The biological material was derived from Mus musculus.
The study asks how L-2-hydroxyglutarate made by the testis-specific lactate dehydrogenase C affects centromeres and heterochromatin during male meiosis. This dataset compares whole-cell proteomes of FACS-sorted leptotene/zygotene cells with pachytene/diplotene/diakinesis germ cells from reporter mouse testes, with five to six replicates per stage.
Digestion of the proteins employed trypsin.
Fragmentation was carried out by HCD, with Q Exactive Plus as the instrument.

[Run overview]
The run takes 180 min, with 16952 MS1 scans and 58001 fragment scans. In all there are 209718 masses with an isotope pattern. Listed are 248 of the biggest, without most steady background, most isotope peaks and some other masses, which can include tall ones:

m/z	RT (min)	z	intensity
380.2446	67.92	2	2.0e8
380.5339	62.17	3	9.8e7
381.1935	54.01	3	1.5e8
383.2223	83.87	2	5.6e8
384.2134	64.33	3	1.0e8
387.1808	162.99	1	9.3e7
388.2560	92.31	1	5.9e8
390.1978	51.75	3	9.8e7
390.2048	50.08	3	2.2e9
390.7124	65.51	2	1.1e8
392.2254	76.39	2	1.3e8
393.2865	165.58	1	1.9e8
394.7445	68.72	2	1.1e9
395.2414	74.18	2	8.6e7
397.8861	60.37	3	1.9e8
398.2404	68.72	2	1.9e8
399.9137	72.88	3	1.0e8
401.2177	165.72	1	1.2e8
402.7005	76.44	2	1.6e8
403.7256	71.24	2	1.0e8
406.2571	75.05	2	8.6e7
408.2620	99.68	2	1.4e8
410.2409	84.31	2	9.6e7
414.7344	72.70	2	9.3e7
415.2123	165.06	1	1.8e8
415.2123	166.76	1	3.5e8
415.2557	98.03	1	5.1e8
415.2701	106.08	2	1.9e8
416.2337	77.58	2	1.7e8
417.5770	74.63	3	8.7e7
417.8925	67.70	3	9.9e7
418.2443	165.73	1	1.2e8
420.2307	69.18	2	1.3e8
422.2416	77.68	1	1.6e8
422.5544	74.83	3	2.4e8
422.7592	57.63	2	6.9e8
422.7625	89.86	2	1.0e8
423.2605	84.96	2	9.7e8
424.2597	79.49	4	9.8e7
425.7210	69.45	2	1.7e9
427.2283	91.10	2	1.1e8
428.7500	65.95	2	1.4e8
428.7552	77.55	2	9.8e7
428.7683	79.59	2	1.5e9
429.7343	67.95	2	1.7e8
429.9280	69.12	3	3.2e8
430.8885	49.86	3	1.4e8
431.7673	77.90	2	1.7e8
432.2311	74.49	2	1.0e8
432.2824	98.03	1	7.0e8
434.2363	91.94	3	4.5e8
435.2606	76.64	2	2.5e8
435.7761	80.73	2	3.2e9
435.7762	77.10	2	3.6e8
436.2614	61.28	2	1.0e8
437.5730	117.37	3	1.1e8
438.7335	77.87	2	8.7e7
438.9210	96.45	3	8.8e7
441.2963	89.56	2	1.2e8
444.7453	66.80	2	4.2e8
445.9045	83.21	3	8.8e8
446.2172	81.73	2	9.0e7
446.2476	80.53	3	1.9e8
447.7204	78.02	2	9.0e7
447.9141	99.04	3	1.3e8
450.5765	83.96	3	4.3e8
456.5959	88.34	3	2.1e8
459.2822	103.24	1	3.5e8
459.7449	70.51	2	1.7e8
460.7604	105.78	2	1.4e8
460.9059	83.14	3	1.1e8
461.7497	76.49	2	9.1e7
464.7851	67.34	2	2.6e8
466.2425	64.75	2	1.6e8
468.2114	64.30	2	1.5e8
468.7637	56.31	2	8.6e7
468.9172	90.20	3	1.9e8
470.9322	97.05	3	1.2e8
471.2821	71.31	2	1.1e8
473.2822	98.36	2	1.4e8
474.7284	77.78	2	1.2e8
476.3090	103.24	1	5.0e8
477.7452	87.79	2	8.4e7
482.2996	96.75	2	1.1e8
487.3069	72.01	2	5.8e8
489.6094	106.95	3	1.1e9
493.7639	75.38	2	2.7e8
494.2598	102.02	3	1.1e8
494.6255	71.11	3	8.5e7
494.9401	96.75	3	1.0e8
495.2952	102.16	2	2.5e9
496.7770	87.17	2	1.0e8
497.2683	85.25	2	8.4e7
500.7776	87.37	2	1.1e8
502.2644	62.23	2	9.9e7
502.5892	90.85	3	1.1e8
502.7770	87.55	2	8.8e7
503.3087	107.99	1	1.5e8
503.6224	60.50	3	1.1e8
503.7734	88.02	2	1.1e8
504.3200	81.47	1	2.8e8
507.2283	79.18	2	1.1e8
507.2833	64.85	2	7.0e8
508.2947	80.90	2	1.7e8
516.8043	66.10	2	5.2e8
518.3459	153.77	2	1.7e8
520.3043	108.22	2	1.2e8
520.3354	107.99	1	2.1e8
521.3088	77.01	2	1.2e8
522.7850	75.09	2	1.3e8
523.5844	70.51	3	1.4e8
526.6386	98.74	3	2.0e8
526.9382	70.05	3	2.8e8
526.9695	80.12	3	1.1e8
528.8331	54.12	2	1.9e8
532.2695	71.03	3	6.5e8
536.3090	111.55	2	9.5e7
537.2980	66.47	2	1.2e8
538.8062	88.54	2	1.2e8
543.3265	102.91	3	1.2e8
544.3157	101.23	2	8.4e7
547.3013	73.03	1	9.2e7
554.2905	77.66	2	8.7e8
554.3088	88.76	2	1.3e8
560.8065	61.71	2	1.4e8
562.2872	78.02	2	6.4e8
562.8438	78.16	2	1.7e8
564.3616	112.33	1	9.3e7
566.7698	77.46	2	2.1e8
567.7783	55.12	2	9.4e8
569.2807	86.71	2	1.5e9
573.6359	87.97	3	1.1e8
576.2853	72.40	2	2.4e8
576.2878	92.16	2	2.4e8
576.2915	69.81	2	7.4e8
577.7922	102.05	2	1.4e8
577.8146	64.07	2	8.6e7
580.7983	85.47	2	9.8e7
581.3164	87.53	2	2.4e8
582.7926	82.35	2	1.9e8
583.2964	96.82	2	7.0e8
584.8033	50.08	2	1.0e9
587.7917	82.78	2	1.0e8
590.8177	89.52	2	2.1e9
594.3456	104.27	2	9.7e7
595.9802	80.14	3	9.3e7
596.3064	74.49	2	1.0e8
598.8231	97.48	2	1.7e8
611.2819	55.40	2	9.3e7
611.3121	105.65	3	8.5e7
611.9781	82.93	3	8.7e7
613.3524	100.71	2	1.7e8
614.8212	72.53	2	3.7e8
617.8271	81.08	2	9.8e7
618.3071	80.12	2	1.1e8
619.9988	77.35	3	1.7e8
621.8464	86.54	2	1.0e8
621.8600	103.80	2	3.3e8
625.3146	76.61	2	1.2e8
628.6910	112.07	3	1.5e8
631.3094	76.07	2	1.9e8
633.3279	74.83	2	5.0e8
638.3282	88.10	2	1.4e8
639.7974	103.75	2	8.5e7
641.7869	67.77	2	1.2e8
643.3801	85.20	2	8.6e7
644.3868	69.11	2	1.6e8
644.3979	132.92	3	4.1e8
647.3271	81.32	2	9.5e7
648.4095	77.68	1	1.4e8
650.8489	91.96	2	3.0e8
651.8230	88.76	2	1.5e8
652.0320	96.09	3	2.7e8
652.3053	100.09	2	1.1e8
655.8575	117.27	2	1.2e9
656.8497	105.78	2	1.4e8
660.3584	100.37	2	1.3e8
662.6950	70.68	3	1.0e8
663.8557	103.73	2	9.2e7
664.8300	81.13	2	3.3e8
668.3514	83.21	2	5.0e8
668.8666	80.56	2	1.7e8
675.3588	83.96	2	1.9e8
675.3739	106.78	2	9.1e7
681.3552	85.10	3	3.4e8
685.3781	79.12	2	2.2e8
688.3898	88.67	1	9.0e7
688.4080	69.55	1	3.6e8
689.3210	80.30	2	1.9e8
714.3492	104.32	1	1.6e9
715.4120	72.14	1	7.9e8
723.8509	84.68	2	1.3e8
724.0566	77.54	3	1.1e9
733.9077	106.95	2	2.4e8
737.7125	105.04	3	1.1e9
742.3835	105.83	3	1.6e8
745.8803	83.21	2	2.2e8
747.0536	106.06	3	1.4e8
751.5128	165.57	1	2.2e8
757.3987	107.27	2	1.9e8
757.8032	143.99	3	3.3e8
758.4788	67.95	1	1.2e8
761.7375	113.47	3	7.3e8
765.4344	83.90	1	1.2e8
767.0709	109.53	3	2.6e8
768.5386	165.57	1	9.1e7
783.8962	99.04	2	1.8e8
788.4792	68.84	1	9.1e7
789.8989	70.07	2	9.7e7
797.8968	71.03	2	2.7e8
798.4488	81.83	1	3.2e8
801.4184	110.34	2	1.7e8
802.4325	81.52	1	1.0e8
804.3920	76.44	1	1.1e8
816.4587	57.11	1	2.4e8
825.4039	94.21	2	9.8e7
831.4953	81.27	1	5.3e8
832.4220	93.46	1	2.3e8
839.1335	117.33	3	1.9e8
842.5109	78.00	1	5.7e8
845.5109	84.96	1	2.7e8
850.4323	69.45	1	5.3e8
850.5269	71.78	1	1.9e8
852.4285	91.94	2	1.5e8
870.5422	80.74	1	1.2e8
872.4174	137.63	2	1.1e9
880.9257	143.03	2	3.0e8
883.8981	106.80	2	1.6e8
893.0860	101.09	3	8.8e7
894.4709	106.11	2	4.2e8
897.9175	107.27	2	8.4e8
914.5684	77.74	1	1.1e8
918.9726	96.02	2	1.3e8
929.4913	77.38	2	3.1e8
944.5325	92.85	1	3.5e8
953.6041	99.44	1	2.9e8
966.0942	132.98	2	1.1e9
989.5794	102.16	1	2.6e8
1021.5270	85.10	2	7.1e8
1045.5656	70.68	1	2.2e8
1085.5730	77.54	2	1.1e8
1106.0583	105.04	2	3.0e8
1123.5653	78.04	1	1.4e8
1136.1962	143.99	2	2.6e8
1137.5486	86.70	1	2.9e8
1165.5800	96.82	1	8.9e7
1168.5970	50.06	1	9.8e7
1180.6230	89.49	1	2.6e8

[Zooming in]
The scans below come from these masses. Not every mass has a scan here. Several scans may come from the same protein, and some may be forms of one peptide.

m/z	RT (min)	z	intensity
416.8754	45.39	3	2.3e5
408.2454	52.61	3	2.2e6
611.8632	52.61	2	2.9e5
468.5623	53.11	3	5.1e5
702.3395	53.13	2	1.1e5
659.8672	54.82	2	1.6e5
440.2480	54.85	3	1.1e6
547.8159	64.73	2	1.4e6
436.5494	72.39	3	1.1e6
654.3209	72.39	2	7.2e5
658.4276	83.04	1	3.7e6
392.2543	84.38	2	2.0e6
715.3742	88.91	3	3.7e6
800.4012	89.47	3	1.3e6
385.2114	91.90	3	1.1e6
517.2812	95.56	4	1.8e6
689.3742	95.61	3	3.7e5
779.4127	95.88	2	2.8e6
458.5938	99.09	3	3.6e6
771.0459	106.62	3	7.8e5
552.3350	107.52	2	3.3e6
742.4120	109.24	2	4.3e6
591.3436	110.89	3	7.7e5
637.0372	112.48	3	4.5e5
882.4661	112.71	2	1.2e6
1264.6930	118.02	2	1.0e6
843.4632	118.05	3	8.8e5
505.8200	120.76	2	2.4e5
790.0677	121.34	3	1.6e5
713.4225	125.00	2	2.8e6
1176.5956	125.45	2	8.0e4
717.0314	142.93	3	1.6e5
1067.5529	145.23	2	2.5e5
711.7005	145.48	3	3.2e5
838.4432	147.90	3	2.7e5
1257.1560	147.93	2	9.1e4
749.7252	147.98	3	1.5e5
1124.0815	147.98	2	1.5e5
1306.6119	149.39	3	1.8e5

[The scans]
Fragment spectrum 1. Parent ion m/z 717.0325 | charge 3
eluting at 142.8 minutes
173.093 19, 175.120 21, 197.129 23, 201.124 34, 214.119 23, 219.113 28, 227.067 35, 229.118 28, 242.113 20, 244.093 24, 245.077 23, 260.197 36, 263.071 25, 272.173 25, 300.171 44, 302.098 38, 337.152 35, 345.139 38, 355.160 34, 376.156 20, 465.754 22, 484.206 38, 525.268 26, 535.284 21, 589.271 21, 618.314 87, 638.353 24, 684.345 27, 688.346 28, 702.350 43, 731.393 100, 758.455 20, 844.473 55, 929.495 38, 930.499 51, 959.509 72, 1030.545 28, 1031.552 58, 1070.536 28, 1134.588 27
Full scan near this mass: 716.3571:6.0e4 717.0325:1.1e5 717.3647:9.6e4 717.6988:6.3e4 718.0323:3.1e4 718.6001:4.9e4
Fragment annotation: 260.197 (y2), 618.314 (y5), 731.393 (y6), 844.473 (y7), 959.509 (y8), 214.119 (b3), 589.271 (b6), 702.350 (b7), 1070.536 (y9-NH3), 535.284 (y9-H2O^2), 525.268 (b6-CH4SO), 638.353 (b7-CH4SO), 684.345 (b7-H2O), 345.139 (internal TQD), 376.156 (internal DM(+15.99)L)
Interpretation: GGVDM(+15.99)LLSTATQDLINDELK
Reliability: strong, 90%
Protein: Double-strand-break repair protein rad21-like protein 1 (Rad21l1, A2AU37)

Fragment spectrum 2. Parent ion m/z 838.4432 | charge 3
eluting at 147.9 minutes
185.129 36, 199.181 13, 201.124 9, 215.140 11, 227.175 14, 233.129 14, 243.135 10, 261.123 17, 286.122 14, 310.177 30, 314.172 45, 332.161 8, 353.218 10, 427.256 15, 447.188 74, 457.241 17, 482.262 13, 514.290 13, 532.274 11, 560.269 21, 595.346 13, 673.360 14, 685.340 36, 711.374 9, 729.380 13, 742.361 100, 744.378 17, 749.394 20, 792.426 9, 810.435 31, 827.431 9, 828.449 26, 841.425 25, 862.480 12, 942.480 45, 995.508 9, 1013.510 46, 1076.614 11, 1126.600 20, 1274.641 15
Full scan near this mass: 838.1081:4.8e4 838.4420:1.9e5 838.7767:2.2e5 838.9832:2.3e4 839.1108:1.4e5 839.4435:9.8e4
Fragment annotation: 310.177 (y2), 457.241 (y3), 685.340 (y5), 742.361 (y6), 841.425 (y7), 942.480 (y8), 1013.510 (y9), 1126.600 (y10), 185.129 (b2), 314.172 (b3), 427.256 (b4), 514.290 (b5), 729.380 (b7), 828.449 (b8), 1274.641 (b12), 995.508 (y9-H2O), 711.374 (b7-H2O), 810.435 (b8-H2O), 199.181 (internal II-CO), 201.124 (internal LS), 215.140 (internal IE-CO), 227.175 (internal II), 233.129 (internal PY-CO), 243.135 (internal IE), 261.123 (internal PY), 286.122 (internal GPM), 332.161 (internal PYA), 447.188 (internal PYAD), 560.269 (internal PYADI), 673.360 (internal PYADII)
Interpretation: AIELSQSVPYADIIATVGPMFYK
Reliability: very strong, 99%
Protein: Double-strand-break repair protein rad21-like protein 1 (Rad21l1, A2AU37)

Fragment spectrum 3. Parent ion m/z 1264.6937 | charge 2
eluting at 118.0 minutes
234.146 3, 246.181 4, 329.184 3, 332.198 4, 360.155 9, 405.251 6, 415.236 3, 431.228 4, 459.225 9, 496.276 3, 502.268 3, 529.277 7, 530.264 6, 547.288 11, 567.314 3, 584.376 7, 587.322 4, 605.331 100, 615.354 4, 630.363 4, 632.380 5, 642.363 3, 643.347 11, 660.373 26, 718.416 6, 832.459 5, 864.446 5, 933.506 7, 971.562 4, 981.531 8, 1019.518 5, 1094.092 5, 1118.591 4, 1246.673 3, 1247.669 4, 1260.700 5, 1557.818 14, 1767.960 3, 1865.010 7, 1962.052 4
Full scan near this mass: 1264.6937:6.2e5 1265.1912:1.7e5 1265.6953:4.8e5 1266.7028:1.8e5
Fragment annotation: 234.146 (y2), 496.276 (y4), 864.446 (y8), 1260.700 (y12), 1557.818 (y15), 1767.960 (y17), 1865.010 (y18), 981.531 (y19^2), 1094.092 (y22^2), 567.314 (b6), 971.562 (b10), 1962.052 (b20)
Interpretation: VLEPAGPPPIPAEPVVTPEAAYVSK
Reliability: strong, 90%
Protein: Adenosine deaminase domain-containing protein 1 (Adad1, Q5SUE7)

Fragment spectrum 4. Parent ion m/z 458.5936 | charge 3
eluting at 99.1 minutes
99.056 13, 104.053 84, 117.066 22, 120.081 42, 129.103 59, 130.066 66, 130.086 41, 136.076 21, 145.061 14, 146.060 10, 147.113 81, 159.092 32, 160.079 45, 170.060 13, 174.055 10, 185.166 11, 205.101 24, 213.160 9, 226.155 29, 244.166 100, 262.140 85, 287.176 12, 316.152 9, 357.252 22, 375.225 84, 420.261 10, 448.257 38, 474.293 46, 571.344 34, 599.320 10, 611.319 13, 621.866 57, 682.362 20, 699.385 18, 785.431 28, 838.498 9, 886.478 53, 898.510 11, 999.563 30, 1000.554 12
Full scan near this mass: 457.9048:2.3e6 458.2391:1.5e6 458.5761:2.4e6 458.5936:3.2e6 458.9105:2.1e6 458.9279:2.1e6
Fragment annotation: 147.113 (y1), 244.166 (y2), 357.252 (y3), 571.344 (y5), 838.498 (y8), 621.866 (y11^2), 129.103 (y1-H2O), 130.086 (y1-NH3), 226.155 (y2-H2O), 205.101 (a2), 104.053 (Imm-M), 120.081 (Imm-F)
Interpretation: MTFRPGLVDLPK
Reliability: very strong, 99%
Protein: Double-strand-break repair protein rad21-like protein 1 (Rad21l1, A2AU37)

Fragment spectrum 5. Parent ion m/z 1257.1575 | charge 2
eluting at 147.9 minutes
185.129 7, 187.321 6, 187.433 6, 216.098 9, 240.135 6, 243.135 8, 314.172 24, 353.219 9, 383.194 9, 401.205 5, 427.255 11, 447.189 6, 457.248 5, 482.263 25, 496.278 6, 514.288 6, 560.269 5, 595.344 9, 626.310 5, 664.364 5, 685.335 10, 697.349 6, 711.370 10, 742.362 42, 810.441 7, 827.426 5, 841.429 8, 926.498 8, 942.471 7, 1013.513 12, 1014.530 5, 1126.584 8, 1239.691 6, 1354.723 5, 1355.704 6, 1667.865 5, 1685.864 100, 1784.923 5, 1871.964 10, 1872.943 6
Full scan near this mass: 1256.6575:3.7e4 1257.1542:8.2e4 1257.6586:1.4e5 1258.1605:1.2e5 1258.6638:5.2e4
Same neutral mass as scan 2, in a different charge state and at about the same time. Recurring here: that scan's b4, b5, y3, y5, y6, y7, y8 and y9.
Fragment annotation: 457.248 (y3), 685.335 (y5), 742.362 (y6), 841.429 (y7), 942.471 (y8), 1013.513 (y9), 1239.691 (y11), 1354.723 (y12), 1685.864 (y15), 1784.923 (y16), 1871.964 (y17), 185.129 (b2), 314.172 (b3), 427.255 (b4), 514.288 (b5), 1667.865 (y15-H2O), 496.278 (b5-H2O), 711.370 (b7-H2O), 810.441 (b8-H2O), 216.098 (internal SQ), 243.135 (internal IE), 447.189 (internal PYAD), 560.269 (internal PYADI)
Interpretation: AIELSQSVPYADIIATVGPMFYK
Reliability: very strong, 99%
Protein: Double-strand-break repair protein rad21-like protein 1 (Rad21l1, A2AU37)

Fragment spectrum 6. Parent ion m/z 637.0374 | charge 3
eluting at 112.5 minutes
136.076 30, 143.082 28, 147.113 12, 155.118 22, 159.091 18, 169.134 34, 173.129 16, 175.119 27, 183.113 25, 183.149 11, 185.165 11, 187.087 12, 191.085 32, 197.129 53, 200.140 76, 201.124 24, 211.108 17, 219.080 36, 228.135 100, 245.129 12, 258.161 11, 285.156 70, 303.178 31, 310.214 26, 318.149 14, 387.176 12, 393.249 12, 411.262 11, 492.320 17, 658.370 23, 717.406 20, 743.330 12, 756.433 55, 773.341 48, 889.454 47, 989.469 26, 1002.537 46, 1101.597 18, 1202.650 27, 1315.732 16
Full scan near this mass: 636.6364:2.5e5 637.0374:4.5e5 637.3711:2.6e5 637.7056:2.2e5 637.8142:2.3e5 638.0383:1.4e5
Fragment annotation: 175.119 (y1), 717.406 (y6), 889.454 (y8), 1002.537 (y9), 1101.597 (y10), 1202.650 (y11), 1315.732 (y12), 658.370 (y12^2), 756.433 (y14^2), 228.135 (b2), 285.156 (b3), 211.108 (b2-NH3), 200.140 (a2), 169.134 (internal PV-CO), 173.129 (internal TV-CO), 183.113 (internal TV-H2O), 197.129 (internal PV), 201.124 (internal TV), 310.214 (internal IPV), 411.262 (internal PVIT)
Interpretation: NLGIPVITVLGDSKNNVR
Reliability: very strong, 99%
Protein: Cytoskeleton-associated protein 5 (Ckap5, A2AGT5)

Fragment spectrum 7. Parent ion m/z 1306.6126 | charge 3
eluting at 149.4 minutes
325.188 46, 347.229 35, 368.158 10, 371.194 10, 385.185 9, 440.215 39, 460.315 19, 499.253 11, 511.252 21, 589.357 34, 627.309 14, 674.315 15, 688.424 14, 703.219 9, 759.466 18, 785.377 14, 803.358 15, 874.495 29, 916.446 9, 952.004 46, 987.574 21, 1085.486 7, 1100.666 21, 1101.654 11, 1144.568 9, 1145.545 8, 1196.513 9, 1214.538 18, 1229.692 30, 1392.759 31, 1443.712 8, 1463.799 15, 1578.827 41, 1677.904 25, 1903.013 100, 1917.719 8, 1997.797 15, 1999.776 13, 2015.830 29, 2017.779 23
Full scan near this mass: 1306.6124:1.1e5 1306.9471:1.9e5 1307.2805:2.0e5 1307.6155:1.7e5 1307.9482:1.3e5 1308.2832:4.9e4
Fragment annotation: 347.229 (y3), 460.315 (y4), 589.357 (y5), 688.424 (y6), 759.466 (y7), 874.495 (y8), 987.574 (y9), 1100.666 (y10), 1229.692 (y11), 1392.759 (y12), 1463.799 (y13), 1578.827 (y14), 1677.904 (y15), 1903.013 (y17), 952.004 (y17^2), 371.194 (b3), 499.253 (b4), 627.309 (b5), 785.377 (b7), 1085.486 (b11), 1214.538 (b12), 2015.830 (b21), 1196.513 (b12-H2O), 1997.797 (b21-H2O), 325.188 (internal VPQ), 385.185 (internal QQQ), 440.215 (internal PQVD), 511.252 (internal PQVDA), 674.315 (internal PQVDAY)
Interpretation: LEQQQSAGGDAEGGGDDGDEVPQVDAYELLDAVEILSK
Reliability: very strong, 99%
Protein: Cytoskeleton-associated protein 5 (Ckap5, A2AGT5)

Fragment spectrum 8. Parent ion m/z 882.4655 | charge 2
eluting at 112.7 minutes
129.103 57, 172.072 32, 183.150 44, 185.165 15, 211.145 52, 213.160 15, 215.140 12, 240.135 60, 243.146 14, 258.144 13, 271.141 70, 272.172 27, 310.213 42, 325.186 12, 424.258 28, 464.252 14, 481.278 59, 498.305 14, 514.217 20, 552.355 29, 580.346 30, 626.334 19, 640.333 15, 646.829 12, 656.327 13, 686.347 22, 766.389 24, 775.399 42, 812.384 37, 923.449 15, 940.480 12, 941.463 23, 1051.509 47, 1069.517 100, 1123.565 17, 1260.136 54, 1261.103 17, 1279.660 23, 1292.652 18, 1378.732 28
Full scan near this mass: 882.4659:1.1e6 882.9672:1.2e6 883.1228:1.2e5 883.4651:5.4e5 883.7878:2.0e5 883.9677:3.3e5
Fragment annotation: 215.140 (y2), 258.144 (b2), 656.327 (b6), 941.463 (b9), 1069.517 (b10), 1279.660 (b12), 640.333 (b12^2), 1378.732 (b13), 775.399 (b15^2), 240.135 (b2-H2O), 923.449 (b9-H2O), 1051.509 (b10-H2O), 766.389 (b15-H2O^2), 271.141 (internal VNG), 310.213 (internal PLV), 424.258 (internal PLVN), 481.278 (internal PLVNG), 514.217 (internal PDSVD), 580.346 (internal PLVNGV)
Interpretation: EKPDSVDGLQPLVNGVP
Reliability: strong, 90%
Protein: Fragile X messenger ribonucleoprotein 1 (Fmr1, P35922)

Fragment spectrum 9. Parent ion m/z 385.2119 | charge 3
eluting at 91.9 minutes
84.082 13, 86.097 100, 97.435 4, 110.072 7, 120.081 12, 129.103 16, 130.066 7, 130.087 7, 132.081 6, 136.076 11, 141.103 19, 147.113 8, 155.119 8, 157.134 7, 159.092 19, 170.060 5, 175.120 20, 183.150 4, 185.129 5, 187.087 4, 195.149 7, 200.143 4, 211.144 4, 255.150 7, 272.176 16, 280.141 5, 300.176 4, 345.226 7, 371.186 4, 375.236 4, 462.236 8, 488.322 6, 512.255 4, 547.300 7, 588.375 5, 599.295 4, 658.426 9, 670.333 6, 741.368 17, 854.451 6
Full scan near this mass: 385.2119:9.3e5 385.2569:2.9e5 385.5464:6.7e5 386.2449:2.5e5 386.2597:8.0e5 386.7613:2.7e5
Fragment annotation: 147.113 (y1), 462.236 (y3), 599.295 (y4), 670.333 (y5), 741.368 (y6), 371.186 (y6^2), 854.451 (y7), 129.103 (y1-H2O), 130.087 (y1-NH3), 130.066 (y2-NH3^2), 512.255 (y8-NH3^2), 272.176 (a2), 157.134 (internal LA-CO), 185.129 (internal LA), 280.141 (internal AAH), 84.082 (Imm-K-NH3), 86.097 (Imm-L/I), 110.072 (Imm-H), 159.092 (Imm-W)
Interpretation: IWLAAHWEK
Reliability: very strong, 98%
Protein: Double-strand-break repair protein rad21-like protein 1 (Rad21l1, A2AU37)

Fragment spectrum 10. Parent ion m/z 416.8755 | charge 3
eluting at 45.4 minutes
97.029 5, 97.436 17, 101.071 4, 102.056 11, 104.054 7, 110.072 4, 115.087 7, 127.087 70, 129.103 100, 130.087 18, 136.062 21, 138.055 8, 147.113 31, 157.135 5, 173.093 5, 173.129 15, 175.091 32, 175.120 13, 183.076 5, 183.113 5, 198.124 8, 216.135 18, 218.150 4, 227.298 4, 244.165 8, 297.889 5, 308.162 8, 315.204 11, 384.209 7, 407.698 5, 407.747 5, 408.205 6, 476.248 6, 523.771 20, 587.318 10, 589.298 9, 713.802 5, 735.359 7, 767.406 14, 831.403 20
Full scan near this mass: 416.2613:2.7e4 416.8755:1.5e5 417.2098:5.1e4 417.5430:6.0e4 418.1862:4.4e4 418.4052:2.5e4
Fragment annotation: 147.113 (y1), 218.150 (y2), 315.204 (y3), 587.318 (y7), 831.403 (y9), 523.771 (y11^2), 129.103 (y1-H2O), 130.087 (y1-NH3), 767.406 (y9-CH4SO), 407.698 (y9-NH3^2), 175.091 (a2), 104.054 (Imm-M)
Interpretation: AMSKPM(+15.99)GGSAPAK
Reliability: very strong, 98%
Protein: Cytoskeleton-associated protein 5 (Ckap5, A2AGT5)

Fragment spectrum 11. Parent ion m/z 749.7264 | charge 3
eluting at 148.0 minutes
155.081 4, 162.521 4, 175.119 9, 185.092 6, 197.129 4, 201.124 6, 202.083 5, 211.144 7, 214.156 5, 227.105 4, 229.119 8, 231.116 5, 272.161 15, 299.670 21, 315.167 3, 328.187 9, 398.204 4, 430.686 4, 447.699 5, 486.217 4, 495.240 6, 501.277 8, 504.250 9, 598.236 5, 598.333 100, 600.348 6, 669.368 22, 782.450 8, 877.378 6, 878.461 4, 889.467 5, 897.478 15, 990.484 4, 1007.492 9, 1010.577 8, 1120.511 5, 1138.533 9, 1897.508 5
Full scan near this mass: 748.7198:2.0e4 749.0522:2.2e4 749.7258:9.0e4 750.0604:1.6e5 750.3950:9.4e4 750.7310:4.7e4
Fragment annotation: 175.119 (y1), 501.277 (y4), 598.333 (y5), 299.670 (y5^2), 669.368 (y6), 782.450 (y7), 897.478 (y8), 1010.577 (y9), 1007.492 (b9), 1138.533 (b10), 877.378 (b8-NH3), 1120.511 (b10-H2O), 214.156 (a2), 201.124 (internal LD-CO), 229.119 (internal LD), 231.116 (internal MV), 272.161 (internal LAS), 328.187 (internal VLD)
Interpretation: QLASFMDTLMVLDLAPPTQR
Reliability: strong, 90%
Protein: Double-strand-break repair protein rad21-like protein 1 (Rad21l1, A2AU37)

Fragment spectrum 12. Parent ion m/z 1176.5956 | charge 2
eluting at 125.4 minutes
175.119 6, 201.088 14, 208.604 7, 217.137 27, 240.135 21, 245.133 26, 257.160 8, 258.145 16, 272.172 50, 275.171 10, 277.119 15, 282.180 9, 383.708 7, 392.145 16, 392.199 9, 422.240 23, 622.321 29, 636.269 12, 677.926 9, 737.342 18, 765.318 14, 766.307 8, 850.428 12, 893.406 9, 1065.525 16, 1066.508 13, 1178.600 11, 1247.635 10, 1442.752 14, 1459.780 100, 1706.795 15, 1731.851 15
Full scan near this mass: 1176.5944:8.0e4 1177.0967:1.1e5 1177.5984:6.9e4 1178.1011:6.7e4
Fragment annotation: 275.171 (y2), 422.240 (y3), 622.321 (y5), 737.342 (y6), 850.428 (y7), 1065.525 (y9), 1178.600 (y10), 1459.780 (y13), 245.133 (b2), 392.199 (b3), 636.269 (b5), 765.318 (b6), 893.406 (b7), 257.160 (y2-H2O), 258.145 (y2-NH3), 1442.752 (y13-NH3), 217.137 (a2), 201.088 (internal AE), 277.119 (internal FE), 282.180 (internal PAL), 392.145 (internal FED)
Interpretation: MIFEDEKPALLSQIDAEFQK
Reliability: very strong, 99%
Protein: Cytoskeleton-associated protein 5 (Ckap5, A2AGT5)

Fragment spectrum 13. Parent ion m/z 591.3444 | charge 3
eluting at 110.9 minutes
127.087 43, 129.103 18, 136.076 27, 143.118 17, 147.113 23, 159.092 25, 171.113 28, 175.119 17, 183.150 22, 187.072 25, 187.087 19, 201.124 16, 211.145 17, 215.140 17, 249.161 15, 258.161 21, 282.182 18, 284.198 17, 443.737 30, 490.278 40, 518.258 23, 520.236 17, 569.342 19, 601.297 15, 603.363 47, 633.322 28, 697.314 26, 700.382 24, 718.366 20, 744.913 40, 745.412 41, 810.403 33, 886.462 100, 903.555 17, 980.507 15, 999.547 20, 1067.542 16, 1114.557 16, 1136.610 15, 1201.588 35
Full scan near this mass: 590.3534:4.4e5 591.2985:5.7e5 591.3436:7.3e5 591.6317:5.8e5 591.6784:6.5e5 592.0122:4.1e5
Fragment annotation: 147.113 (y1), 518.258 (y6), 886.462 (y10), 443.737 (y10^2), 999.547 (y11), 1136.610 (y12), 744.913 (y16^2), 171.113 (b2), 284.198 (b3), 129.103 (y1-H2O), 201.124 (y2-NH3), 143.118 (a2), 282.182 (internal PLA), 490.278 (internal PLAAH), 603.363 (internal PLAAHL), 745.412 (y16^2 iso1)
Interpretation: LGLPLAAHLPASLGGEGAK
Reliability: strong, 90%
Protein: Adenosine deaminase domain-containing protein 1 (Adad1, Q5SUE7)
Apparently also in the isolation window: VWDAVSGDELMTLAHK/3 at m/z 591.30, with 569.342 (y5), 700.382 (y6), 1114.557 (y10), 1201.588 (y11)

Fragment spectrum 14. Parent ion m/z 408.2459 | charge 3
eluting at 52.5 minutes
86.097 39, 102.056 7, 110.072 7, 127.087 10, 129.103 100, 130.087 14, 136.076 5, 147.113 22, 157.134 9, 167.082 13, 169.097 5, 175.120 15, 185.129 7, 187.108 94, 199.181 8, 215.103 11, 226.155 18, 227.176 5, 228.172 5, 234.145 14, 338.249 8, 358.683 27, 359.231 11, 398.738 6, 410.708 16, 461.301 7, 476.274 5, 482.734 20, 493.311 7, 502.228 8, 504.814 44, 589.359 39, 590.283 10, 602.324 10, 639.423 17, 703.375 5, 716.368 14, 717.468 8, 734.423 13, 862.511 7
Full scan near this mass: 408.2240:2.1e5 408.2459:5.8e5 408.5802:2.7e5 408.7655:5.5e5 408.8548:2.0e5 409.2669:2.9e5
Fragment annotation: 147.113 (y1), 639.423 (y6), 461.301 (y9^2), 504.814 (y10^2), 215.103 (b2), 129.103 (y1-H2O), 130.087 (y1-NH3), 187.108 (a2), 493.311 (internal PGPLK), 86.097 (Imm-L/I)
Interpretation: DVSGPKPGPLKK
Reliability: strong, 90%
Protein: Cytoskeleton-associated protein 5 (Ckap5, A2AGT5)

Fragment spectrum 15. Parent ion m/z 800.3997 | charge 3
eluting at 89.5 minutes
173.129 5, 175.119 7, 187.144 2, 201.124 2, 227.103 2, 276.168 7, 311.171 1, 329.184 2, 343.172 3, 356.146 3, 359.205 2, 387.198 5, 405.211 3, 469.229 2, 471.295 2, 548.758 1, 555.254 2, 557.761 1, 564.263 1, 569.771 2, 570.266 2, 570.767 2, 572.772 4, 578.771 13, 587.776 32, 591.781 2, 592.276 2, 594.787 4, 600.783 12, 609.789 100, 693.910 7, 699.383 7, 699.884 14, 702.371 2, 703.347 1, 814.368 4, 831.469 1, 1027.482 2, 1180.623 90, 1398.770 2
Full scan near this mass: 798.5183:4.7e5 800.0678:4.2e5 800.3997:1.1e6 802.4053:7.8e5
Fragment annotation: no ion series assigned
Interpretation: unidentified

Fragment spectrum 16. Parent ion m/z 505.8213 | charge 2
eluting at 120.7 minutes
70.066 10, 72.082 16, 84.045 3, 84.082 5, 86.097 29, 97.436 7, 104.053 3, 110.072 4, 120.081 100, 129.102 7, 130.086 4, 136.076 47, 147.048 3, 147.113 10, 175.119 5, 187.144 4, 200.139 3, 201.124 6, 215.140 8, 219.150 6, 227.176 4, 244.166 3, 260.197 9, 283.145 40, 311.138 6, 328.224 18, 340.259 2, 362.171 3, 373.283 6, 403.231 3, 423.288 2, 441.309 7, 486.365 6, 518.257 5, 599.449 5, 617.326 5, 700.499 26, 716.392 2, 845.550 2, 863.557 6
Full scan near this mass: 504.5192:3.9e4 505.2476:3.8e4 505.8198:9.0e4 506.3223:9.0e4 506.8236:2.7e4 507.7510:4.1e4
Fragment annotation: 147.113 (y1), 260.197 (y2), 373.283 (y3), 486.365 (y4), 599.449 (y5), 700.499 (y6), 863.557 (y7), 311.138 (b2), 129.102 (y1-H2O), 130.086 (y1-NH3), 845.550 (y7-H2O), 283.145 (a2), 187.144 (internal TL-CO), 215.140 (internal TL), 227.176 (internal LL), 328.224 (internal TLL), 340.259 (internal LLI), 441.309 (internal TLLI), 84.082 (Imm-K-NH3), 86.097 (Imm-L/I), 120.081 (Imm-F), 136.076 (Imm-Y)
Interpretation: FYTLLILK
Reliability: very strong, 99%
Protein: Double-strand-break repair protein rad21-like protein 1 (Rad21l1, A2AU37)

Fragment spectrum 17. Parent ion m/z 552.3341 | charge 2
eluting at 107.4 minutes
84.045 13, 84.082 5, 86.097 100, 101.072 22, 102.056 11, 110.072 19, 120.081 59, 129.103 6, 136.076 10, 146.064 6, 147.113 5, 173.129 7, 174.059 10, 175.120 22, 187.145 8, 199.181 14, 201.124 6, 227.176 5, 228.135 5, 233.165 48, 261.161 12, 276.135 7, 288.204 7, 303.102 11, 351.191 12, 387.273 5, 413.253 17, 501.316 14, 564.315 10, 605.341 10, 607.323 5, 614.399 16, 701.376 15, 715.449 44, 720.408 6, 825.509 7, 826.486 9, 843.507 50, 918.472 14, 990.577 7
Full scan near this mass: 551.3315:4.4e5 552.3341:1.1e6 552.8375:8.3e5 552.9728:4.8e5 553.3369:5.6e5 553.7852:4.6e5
Fragment annotation: 175.120 (y1), 288.204 (y2), 387.273 (y3), 501.316 (y4), 614.399 (y5), 715.449 (y6), 843.507 (y7), 990.577 (y8), 261.161 (b2), 826.486 (y7-NH3), 413.253 (y7-H2O^2), 233.165 (a2), 228.135 (internal LN), 276.135 (internal FQ), 84.045 (Imm-Q-NH3), 86.097 (Imm-L/I), 101.072 (Imm-Q), 120.081 (Imm-F)
Interpretation: LFQTLNVLR
Reliability: very strong, 99%
Protein: Double-strand-break repair protein rad21-like protein 1 (Rad21l1, A2AU37)

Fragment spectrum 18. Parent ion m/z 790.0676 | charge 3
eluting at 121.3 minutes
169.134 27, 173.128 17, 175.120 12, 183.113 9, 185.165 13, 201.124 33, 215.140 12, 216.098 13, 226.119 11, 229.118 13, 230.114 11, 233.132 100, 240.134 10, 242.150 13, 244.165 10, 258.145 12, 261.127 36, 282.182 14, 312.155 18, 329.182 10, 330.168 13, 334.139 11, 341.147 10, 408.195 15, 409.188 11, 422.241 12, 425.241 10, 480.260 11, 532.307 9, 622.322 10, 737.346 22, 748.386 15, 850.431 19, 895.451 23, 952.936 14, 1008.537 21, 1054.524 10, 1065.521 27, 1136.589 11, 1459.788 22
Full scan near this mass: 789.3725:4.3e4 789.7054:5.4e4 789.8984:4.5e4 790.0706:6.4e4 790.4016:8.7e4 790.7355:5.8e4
Against scan 12, the neutral mass is about 16.00 Da heavier. The peaks in common include that scan's y3, y5, y6, y7, y9 and y13. Shifted by that mass: that scan's b3 to 408.195.
Fragment annotation: 422.241 (y3), 622.322 (y5), 737.346 (y6), 850.431 (y7), 1065.521 (y9), 1459.788 (y13), 1054.524 (y18^2), 261.127 (b2), 408.195 (b3), 258.145 (y2-NH3), 233.132 (a2), 173.128 (internal LS-CO), 183.113 (internal LS-H2O), 201.124 (internal LS), 216.098 (internal SQ), 229.118 (internal ID), 242.150 (internal QI), 282.182 (internal PAL), 329.182 (internal LSQ)
Interpretation: M(+15.99)IFEDEKPALLSQIDAEFQK
Reliability: strong, 90%
Protein: Cytoskeleton-associated protein 5 (Ckap5, A2AGT5)

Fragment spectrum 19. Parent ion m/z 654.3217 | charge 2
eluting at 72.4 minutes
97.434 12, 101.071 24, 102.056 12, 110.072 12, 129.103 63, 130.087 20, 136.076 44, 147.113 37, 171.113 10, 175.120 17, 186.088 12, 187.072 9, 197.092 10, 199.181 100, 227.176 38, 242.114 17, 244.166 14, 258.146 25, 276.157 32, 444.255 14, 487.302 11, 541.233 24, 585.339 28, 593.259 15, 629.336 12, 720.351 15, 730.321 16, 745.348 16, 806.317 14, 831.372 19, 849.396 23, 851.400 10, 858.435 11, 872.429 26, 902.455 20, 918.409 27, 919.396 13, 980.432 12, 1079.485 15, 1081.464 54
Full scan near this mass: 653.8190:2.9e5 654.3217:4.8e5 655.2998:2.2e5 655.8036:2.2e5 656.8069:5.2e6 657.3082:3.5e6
Fragment annotation: 147.113 (y1), 276.157 (y2), 593.259 (y5), 730.321 (y6), 831.372 (y7), 918.409 (y8), 1081.464 (y9), 541.233 (y9^2), 227.176 (b2), 129.103 (y1-H2O), 130.087 (y1-NH3), 258.146 (y2-H2O), 199.181 (a2), 187.072 (internal AD), 102.056 (Imm-E), 110.072 (Imm-H), 136.076 (Imm-Y)
Interpretation: LIYSTHMADEK
Reliability: very strong, 99%
Protein: Cytoskeleton-associated protein 5 (Ckap5, A2AGT5)

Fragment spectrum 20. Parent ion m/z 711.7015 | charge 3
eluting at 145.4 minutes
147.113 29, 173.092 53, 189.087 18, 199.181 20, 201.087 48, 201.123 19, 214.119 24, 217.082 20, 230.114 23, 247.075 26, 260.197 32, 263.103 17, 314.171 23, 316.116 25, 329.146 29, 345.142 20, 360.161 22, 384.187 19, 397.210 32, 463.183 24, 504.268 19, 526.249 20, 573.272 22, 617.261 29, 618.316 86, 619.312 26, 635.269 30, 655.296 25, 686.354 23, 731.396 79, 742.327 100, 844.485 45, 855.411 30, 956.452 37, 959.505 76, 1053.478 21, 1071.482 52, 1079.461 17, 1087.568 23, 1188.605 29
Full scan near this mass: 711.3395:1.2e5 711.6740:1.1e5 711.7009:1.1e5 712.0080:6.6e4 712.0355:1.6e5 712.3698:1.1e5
Against scan 1, the neutral mass is about 15.99 Da lighter. Recurring here: scan 1's b3, y2, y5, y6, y7 and y8. Shifted by that mass: scan 1's b6 to 573.272, b7 to 686.354.
Fragment annotation: 147.113 (y1), 260.197 (y2), 504.268 (y4), 618.316 (y5), 731.396 (y6), 844.485 (y7), 959.505 (y8), 1087.568 (y9), 1188.605 (y10), 214.119 (b3), 329.146 (b4), 573.272 (b6), 686.354 (b7), 345.142 (internal TQD), 360.161 (internal DML)
Interpretation: GGVDMLLSTATQDLINDELK
Reliability: very strong, 99%
Protein: Double-strand-break repair protein rad21-like protein 1 (Rad21l1, A2AU37)
Apparently also in the isolation window: TAFDEAIAELDTLSEESYK/3 at m/z 711.34, with 173.092 (b2), 397.210 (y3), 526.249 (y4), 635.269 (b6), 655.296 (y5), 742.327 (y6), 855.411 (y7), 1071.482 (y9)

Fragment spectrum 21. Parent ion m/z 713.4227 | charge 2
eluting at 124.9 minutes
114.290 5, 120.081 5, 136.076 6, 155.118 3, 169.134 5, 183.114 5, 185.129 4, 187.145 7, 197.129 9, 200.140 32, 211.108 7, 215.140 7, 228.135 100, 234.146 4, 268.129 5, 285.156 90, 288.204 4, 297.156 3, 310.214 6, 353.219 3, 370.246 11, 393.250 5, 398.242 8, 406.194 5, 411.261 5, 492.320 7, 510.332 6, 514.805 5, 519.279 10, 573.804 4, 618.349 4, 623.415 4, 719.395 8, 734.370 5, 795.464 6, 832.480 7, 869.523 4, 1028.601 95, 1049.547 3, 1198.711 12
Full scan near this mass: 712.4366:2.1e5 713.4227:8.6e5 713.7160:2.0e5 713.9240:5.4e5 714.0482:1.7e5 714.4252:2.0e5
Relative to scan 6, this peptide measures about 483.26 Da lighter. The peaks in common include scan 6's b2 and b3. Moved by the same mass: scan 6's y6 to 234.146 (y2 here), y8 to 406.194 (y4 here), y9 to 519.279 (y5 here), y10 to 618.349 (y6 here), y11 to 719.395 (y7 here).
Fragment annotation: 234.146 (y2), 406.194 (y4), 519.279 (y5), 618.349 (y6), 719.395 (y7), 832.480 (y8), 1028.601 (y10), 514.805 (y10^2), 1198.711 (y12), 228.135 (b2), 285.156 (b3), 398.242 (b4), 211.108 (b2-NH3), 268.129 (b3-NH3), 200.140 (a2), 370.246 (a4), 169.134 (internal PV-CO), 187.145 (internal IT-CO), 197.129 (internal PV), 215.140 (internal IT), 310.214 (internal IPV), 411.261 (internal PVIT), 510.332 (internal PVITV), 623.415 (internal PVITVL)
Interpretation: NLGIPVITVLGDSK
Reliability: very strong, 99%
Protein: Cytoskeleton-associated protein 5 (Ckap5, A2AGT5)

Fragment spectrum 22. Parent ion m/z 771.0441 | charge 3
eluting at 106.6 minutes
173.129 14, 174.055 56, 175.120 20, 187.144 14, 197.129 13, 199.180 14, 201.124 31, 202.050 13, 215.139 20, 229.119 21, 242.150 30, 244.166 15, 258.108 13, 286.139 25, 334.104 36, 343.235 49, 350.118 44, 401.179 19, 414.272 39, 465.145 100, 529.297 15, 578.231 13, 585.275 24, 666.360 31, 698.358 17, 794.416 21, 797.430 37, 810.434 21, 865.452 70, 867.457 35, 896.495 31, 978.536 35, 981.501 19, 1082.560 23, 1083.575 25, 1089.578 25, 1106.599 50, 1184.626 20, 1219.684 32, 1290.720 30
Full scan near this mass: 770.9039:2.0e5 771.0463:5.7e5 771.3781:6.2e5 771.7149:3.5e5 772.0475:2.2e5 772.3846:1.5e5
Fragment annotation: 343.235 (y3), 414.272 (y4), 529.297 (y5), 666.360 (y6), 794.416 (y7), 865.452 (y8), 978.536 (y9), 1106.599 (y10), 1219.684 (y11), 1290.720 (y12), 810.434 (y15^2), 867.457 (y16^2), 981.501 (y18^2), 1082.560 (y19^2), 350.118 (b2), 465.145 (b3), 578.231 (b4), 1089.578 (y10-NH3), 197.129 (internal PV), 201.124 (internal DL-CO), 229.119 (internal DL), 242.150 (internal IQ), 401.179 (internal SNQA)
Interpretation: M(+15.99)W(+15.99)DLNSNQAIQIAQHDAPVK
Reliability: strong, 90%
Protein: mRNA export factor (Rae1, Q8C570)

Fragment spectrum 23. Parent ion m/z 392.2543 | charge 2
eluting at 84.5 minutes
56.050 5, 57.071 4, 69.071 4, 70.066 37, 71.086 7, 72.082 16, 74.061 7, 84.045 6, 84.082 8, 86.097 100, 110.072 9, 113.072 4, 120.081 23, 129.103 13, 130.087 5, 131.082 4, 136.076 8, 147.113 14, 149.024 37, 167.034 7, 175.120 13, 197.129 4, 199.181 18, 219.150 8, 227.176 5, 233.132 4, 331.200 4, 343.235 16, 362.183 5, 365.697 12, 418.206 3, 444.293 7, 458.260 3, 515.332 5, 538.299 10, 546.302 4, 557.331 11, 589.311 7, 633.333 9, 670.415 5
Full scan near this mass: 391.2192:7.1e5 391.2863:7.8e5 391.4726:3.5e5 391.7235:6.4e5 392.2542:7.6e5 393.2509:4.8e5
Fragment annotation: 147.113 (y1), 343.235 (y3), 458.260 (y4), 557.331 (y5), 670.415 (y6), 227.176 (b2), 129.103 (y1-H2O), 130.087 (y1-NH3), 199.181 (a2), 197.129 (internal PV), 70.066 (Imm-P), 72.082 (Imm-V), 84.082 (Imm-K-NH3), 86.097 (Imm-L/I)
Interpretation: LLVDPVK
Reliability: very strong, 99%
Protein: Double-strand-break repair protein rad21-like protein 1 (Rad21l1, A2AU37)

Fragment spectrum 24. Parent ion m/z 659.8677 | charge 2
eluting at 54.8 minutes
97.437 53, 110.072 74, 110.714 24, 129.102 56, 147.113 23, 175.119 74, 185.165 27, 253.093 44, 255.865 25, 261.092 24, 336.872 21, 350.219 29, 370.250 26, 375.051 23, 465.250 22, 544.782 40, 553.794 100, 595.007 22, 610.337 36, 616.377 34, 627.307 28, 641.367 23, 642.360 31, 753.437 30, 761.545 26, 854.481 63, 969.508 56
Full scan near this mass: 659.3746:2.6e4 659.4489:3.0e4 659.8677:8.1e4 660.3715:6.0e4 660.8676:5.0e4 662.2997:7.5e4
Fragment annotation: 175.119 (y1), 616.377 (y6), 753.437 (y7), 854.481 (y8), 969.508 (y9), 553.794 (y10^2), 610.337 (y11^2), 350.219 (b3), 465.250 (b4), 544.782 (y10-H2O^2), 185.165 (a2), 253.093 (internal HD), 110.072 (Imm-H)
Interpretation: VLHDTHAVVTAR
Reliability: very strong, 99%
Protein: Adenosine deaminase domain-containing protein 1 (Adad1, Q5SUE7)

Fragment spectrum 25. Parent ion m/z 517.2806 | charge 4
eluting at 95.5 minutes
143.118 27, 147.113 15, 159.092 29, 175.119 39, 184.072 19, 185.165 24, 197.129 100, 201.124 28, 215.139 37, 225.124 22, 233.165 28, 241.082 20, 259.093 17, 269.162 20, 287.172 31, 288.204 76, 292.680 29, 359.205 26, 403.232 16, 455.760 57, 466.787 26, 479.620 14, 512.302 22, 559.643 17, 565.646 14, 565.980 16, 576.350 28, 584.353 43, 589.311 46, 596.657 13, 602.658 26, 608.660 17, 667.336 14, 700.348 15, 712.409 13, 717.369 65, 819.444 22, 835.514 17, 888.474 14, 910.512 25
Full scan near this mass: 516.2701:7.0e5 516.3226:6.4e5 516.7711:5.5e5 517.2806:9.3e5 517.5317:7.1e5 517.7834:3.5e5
Fragment annotation: 175.119 (y1), 359.205 (y3), 584.353 (y5), 292.680 (y5^2), 712.409 (y7), 910.512 (y9), 455.760 (y9^2), 512.302 (y10^2), 576.350 (y11^2), 479.620 (y13^3), 565.646 (y15^3), 608.660 (y16^3), 225.124 (b2-H2O), 215.139 (a2), 159.092 (Imm-W), 565.980 (y15^3 iso1)
Interpretation: ELEEEWVKLPTGAPKPSR
Reliability: very strong, 99%
Protein: Cytoskeleton-associated protein 5 (Ckap5, A2AGT5)

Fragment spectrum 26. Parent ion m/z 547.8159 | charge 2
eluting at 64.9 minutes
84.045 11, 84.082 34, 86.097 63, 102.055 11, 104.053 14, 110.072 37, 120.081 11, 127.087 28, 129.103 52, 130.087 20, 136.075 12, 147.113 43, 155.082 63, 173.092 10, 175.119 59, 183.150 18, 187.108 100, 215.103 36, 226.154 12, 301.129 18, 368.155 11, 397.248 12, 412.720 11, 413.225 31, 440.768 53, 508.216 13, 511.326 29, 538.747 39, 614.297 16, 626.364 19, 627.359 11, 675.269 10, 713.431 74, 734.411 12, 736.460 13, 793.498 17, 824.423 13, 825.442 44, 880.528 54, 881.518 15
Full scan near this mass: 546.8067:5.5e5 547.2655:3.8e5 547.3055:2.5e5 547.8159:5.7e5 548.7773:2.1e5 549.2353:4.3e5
Relative to scan 14, the neutral mass is about 128.10 Da lighter. The peaks in common include scan 14's b2 and y1. Moved by the same mass, divided by the ion's charge: scan 14's y6 to 511.326 (y5 here), y9^2 to 397.248 (y8^2 here), y10^2 to 440.768 (y9^2 here).
Fragment annotation: 147.113 (y1), 511.326 (y5), 793.498 (y8), 397.248 (y8^2), 880.528 (y9), 440.768 (y9^2), 215.103 (b2), 129.103 (y1-H2O), 130.087 (y1-NH3), 187.108 (a2), 84.082 (Imm-K-NH3), 86.097 (Imm-L/I)
Interpretation: DVSGPKPGPLK
Reliability: very strong, 99%
Protein: Cytoskeleton-associated protein 5 (Ckap5, A2AGT5)

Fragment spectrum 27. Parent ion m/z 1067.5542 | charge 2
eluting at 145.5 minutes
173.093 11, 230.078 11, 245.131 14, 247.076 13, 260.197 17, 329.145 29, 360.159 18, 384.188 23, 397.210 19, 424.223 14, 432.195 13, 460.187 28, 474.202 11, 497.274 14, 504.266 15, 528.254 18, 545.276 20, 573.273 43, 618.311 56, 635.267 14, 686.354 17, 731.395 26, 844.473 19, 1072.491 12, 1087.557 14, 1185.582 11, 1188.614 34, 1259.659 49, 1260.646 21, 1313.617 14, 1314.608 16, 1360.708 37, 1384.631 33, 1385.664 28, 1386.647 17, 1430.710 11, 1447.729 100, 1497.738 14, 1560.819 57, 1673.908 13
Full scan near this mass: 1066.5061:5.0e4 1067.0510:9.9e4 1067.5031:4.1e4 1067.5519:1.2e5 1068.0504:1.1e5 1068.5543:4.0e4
Fragment annotation: 260.197 (y2), 504.266 (y4), 618.311 (y5), 731.395 (y6), 844.473 (y7), 1087.557 (y9), 1188.614 (y10), 1259.659 (y11), 1360.708 (y12), 1447.729 (y13), 1560.819 (y14), 1673.908 (y15), 329.145 (b4), 460.187 (b5), 573.273 (b6), 686.354 (b7), 1430.710 (y13-NH3), 1385.664 (b14-NH3), 432.195 (a5), 545.276 (a6), 173.093 (internal TA), 230.078 (internal ND), 245.131 (internal ML), 247.076 (internal DM), 360.159 (internal DML)
Interpretation: GGVDMLLSTATQDLINDELK via the M+1 peak
Reliability: strong, 90%
Protein: Double-strand-break repair protein rad21-like protein 1 (Rad21l1, A2AU37)

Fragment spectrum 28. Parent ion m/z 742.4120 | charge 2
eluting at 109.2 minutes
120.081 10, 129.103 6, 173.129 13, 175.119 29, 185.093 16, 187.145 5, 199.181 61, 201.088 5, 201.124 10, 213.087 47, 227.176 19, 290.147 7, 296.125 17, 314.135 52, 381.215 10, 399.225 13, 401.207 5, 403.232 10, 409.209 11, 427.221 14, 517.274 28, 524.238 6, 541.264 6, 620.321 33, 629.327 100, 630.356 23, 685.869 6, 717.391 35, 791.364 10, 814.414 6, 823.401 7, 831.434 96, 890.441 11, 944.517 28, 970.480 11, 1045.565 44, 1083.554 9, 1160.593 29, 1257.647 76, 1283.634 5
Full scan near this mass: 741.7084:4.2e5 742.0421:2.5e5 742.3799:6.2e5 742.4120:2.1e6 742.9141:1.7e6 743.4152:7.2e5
Fragment annotation: 175.119 (y1), 290.147 (y2), 403.232 (y3), 517.274 (y4), 630.356 (y5), 717.391 (y6), 831.434 (y7), 944.517 (y8), 1045.565 (y9), 1160.593 (y10), 1257.647 (y11), 629.327 (y11^2), 685.869 (y12^2), 227.176 (b2), 814.414 (y7-NH3), 620.321 (y11-H2O^2), 199.181 (a2), 173.129 (internal SI-CO), 185.093 (internal PD-CO), 201.124 (internal SI), 213.087 (internal PD), 296.125 (internal PDT-H2O), 314.135 (internal PDT), 427.221 (internal LPDT), 541.264 (internal PDTIN)
Interpretation: LLPDTINSINLDR
Reliability: very strong, 99%
Protein: Cytoskeleton-associated protein 5 (Ckap5, A2AGT5)

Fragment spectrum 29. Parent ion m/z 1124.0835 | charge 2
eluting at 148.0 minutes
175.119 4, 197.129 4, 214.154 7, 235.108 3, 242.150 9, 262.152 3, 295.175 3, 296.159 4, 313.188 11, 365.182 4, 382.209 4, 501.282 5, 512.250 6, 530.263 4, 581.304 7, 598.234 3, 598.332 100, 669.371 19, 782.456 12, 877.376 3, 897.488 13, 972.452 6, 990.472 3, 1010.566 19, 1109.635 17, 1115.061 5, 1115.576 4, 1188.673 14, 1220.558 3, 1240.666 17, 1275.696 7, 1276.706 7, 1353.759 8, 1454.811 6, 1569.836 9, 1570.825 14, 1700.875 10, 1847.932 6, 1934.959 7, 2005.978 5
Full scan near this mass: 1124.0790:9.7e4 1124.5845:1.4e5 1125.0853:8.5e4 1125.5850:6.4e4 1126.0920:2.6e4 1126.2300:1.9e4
The same neutral mass as scan 11, at another charge and at about the same time. Recurring here: that scan's y1, y4, y5, y6, y7, y8 and y9.
Fragment annotation: 175.119 (y1), 501.282 (y4), 598.332 (y5), 669.371 (y6), 782.456 (y7), 897.488 (y8), 1010.566 (y9), 1109.635 (y10), 1240.666 (y11), 1353.759 (y12), 1454.811 (y13), 1569.836 (y14), 1700.875 (y15), 1847.932 (y16), 1934.959 (y17), 242.150 (b2), 313.188 (b3), 581.304 (y5-NH3), 295.175 (b3-H2O), 296.159 (b3-NH3), 382.209 (b4-H2O), 530.263 (b5-NH3), 877.376 (b8-NH3), 990.472 (b9-NH3), 1220.558 (b11-NH3), 214.154 (a2), 1115.061 (precursor-H2O^2), 1115.576 (precursor-NH3^2), 235.108 (internal SF)
Interpretation: QLASFMDTLMVLDLAPPTQR
Reliability: very strong, 99%
Protein: Double-strand-break repair protein rad21-like protein 1 (Rad21l1, A2AU37)

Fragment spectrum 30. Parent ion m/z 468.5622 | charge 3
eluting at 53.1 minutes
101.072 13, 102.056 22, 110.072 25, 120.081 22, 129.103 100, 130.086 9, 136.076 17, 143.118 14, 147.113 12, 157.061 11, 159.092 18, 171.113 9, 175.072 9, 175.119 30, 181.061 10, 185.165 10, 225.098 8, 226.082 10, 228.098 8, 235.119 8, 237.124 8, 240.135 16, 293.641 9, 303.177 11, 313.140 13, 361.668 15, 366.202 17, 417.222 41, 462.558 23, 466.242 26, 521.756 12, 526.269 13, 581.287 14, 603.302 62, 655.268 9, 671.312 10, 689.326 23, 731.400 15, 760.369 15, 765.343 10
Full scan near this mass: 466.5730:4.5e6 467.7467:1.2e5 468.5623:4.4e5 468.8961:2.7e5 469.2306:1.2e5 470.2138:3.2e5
Fragment annotation: 175.119 (y1), 303.177 (y2), 417.222 (y3), 603.302 (y4), 731.400 (y5), 366.202 (y5^2), 466.242 (y7^2), 581.287 (y9^2), 293.641 (y4-NH3^2), 521.756 (y8-H2O^2), 225.098 (b2-H2O), 226.082 (b2-NH3), 655.268 (b6-H2O), 101.072 (a1), 462.558 (precursor-H2O^3), 102.056 (Imm-E), 159.092 (Imm-W)
Interpretation: QNTEAEKWNQR
Reliability: very strong, 99%
Protein: Double-strand-break repair protein rad21-like protein 1 (Rad21l1, A2AU37)

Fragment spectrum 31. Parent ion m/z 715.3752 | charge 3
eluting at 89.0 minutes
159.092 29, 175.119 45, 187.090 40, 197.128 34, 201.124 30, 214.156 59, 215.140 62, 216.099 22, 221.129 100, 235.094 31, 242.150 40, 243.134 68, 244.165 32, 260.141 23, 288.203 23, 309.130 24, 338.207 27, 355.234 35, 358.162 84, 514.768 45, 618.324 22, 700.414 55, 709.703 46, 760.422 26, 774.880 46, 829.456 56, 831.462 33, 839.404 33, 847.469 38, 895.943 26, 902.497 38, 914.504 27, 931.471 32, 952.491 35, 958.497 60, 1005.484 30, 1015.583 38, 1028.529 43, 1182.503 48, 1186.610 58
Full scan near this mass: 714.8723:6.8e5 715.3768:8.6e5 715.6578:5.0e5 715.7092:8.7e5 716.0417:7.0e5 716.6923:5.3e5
Fragment annotation: 175.119 (y1), 288.203 (y2), 700.414 (y6), 829.456 (b7), 958.497 (b8), 1186.610 (b10), 709.703 (precursor-NH3^3), 358.162 (internal IED)
Interpretation: LMLDSRIEDLEEGQQVIR
Reliability: strong, 90%
Protein: Cytoskeleton-associated protein 5 (Ckap5, A2AGT5)

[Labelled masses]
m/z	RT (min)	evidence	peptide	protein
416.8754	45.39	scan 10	AMSKPM(+15.99)GGSAPAK	Ckap5
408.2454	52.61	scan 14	DVSGPKPGPLKK	Ckap5
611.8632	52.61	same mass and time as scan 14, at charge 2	DVSGPKPGPLKK	Ckap5
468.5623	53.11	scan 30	QNTEAEKWNQR	Rad21l1
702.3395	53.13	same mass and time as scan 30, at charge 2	QNTEAEKWNQR	Rad21l1
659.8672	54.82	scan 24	VLHDTHAVVTAR	Adad1
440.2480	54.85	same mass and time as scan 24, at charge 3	VLHDTHAVVTAR	Adad1
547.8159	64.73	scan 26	DVSGPKPGPLK	Ckap5
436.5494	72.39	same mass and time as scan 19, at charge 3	LIYSTHMADEK	Ckap5
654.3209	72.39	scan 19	LIYSTHMADEK	Ckap5
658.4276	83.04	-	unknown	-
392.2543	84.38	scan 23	LLVDPVK	Rad21l1
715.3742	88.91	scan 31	LMLDSRIEDLEEGQQVIR	Ckap5
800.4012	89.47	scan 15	unknown	-
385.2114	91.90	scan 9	IWLAAHWEK	Rad21l1
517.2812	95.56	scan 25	ELEEEWVKLPTGAPKPSR	Ckap5
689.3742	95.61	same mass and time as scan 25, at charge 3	ELEEEWVKLPTGAPKPSR	Ckap5
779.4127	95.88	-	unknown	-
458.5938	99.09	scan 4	MTFRPGLVDLPK	Rad21l1
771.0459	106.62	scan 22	M(+15.99)W(+15.99)DLNSNQAIQIAQHDAPVK	Rae1
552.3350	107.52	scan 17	LFQTLNVLR	Rad21l1
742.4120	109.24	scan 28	LLPDTINSINLDR	Ckap5
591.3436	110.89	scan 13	LGLPLAAHLPASLGGEGAK	Adad1
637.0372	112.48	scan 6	NLGIPVITVLGDSKNNVR	Ckap5
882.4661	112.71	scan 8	EKPDSVDGLQPLVNGVP	Fmr1
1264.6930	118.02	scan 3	VLEPAGPPPIPAEPVVTPEAAYVSK	Adad1
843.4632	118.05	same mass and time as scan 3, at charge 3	VLEPAGPPPIPAEPVVTPEAAYVSK	Adad1
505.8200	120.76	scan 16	FYTLLILK	Rad21l1
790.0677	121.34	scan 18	M(+15.99)IFEDEKPALLSQIDAEFQK	Ckap5
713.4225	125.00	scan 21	NLGIPVITVLGDSK	Ckap5
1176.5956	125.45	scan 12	MIFEDEKPALLSQIDAEFQK	Ckap5
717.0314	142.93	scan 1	GGVDM(+15.99)LLSTATQDLINDELK	Rad21l1
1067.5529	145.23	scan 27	GGVDMLLSTATQDLINDELK via the M+1 peak	Rad21l1
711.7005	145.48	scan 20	GGVDMLLSTATQDLINDELK	Rad21l1
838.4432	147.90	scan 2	AIELSQSVPYADIIATVGPMFYK	Rad21l1
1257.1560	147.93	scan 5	AIELSQSVPYADIIATVGPMFYK	Rad21l1
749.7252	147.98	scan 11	QLASFMDTLMVLDLAPPTQR	Rad21l1
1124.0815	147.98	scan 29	QLASFMDTLMVLDLAPPTQR	Rad21l1
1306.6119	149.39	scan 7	LEQQQSAGGDAEGGGDDGDEVPQVDAYELLDAVEILSK	Ckap5

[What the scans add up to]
- Scans 1, 2, 4, 5, 9, 11, 16, 17, 20, 23, 27, 29 and 30: 9 peptides of Double-strand-break repair protein rad21-like protein 1 (Rad21l1, A2AU37). These scans cover residues 17-25, 87-98, 297-303, 313-332, 340-359, 471-490, 518-525 and 529-551 of its 552 residues.
- Scans 3, 13 and 24: 3 peptides of Adenosine deaminase domain-containing protein 1 (Adad1, Q5SUE7). These scans cover residues 17-35, 214-238 and 309-320 of its 619 residues.
- Scans 6, 7, 10, 12, 14, 18, 19, 21, 25, 26, 28 and 31: 11 peptides of Cytoskeleton-associated protein 5 (Ckap5, A2AGT5). These scans cover residues 213-230, 242-279, 534-545, 792-811, 941-958, 1090-1102, 1594-1604, 1649-1666 and 1719-1731 of its 2032 residues.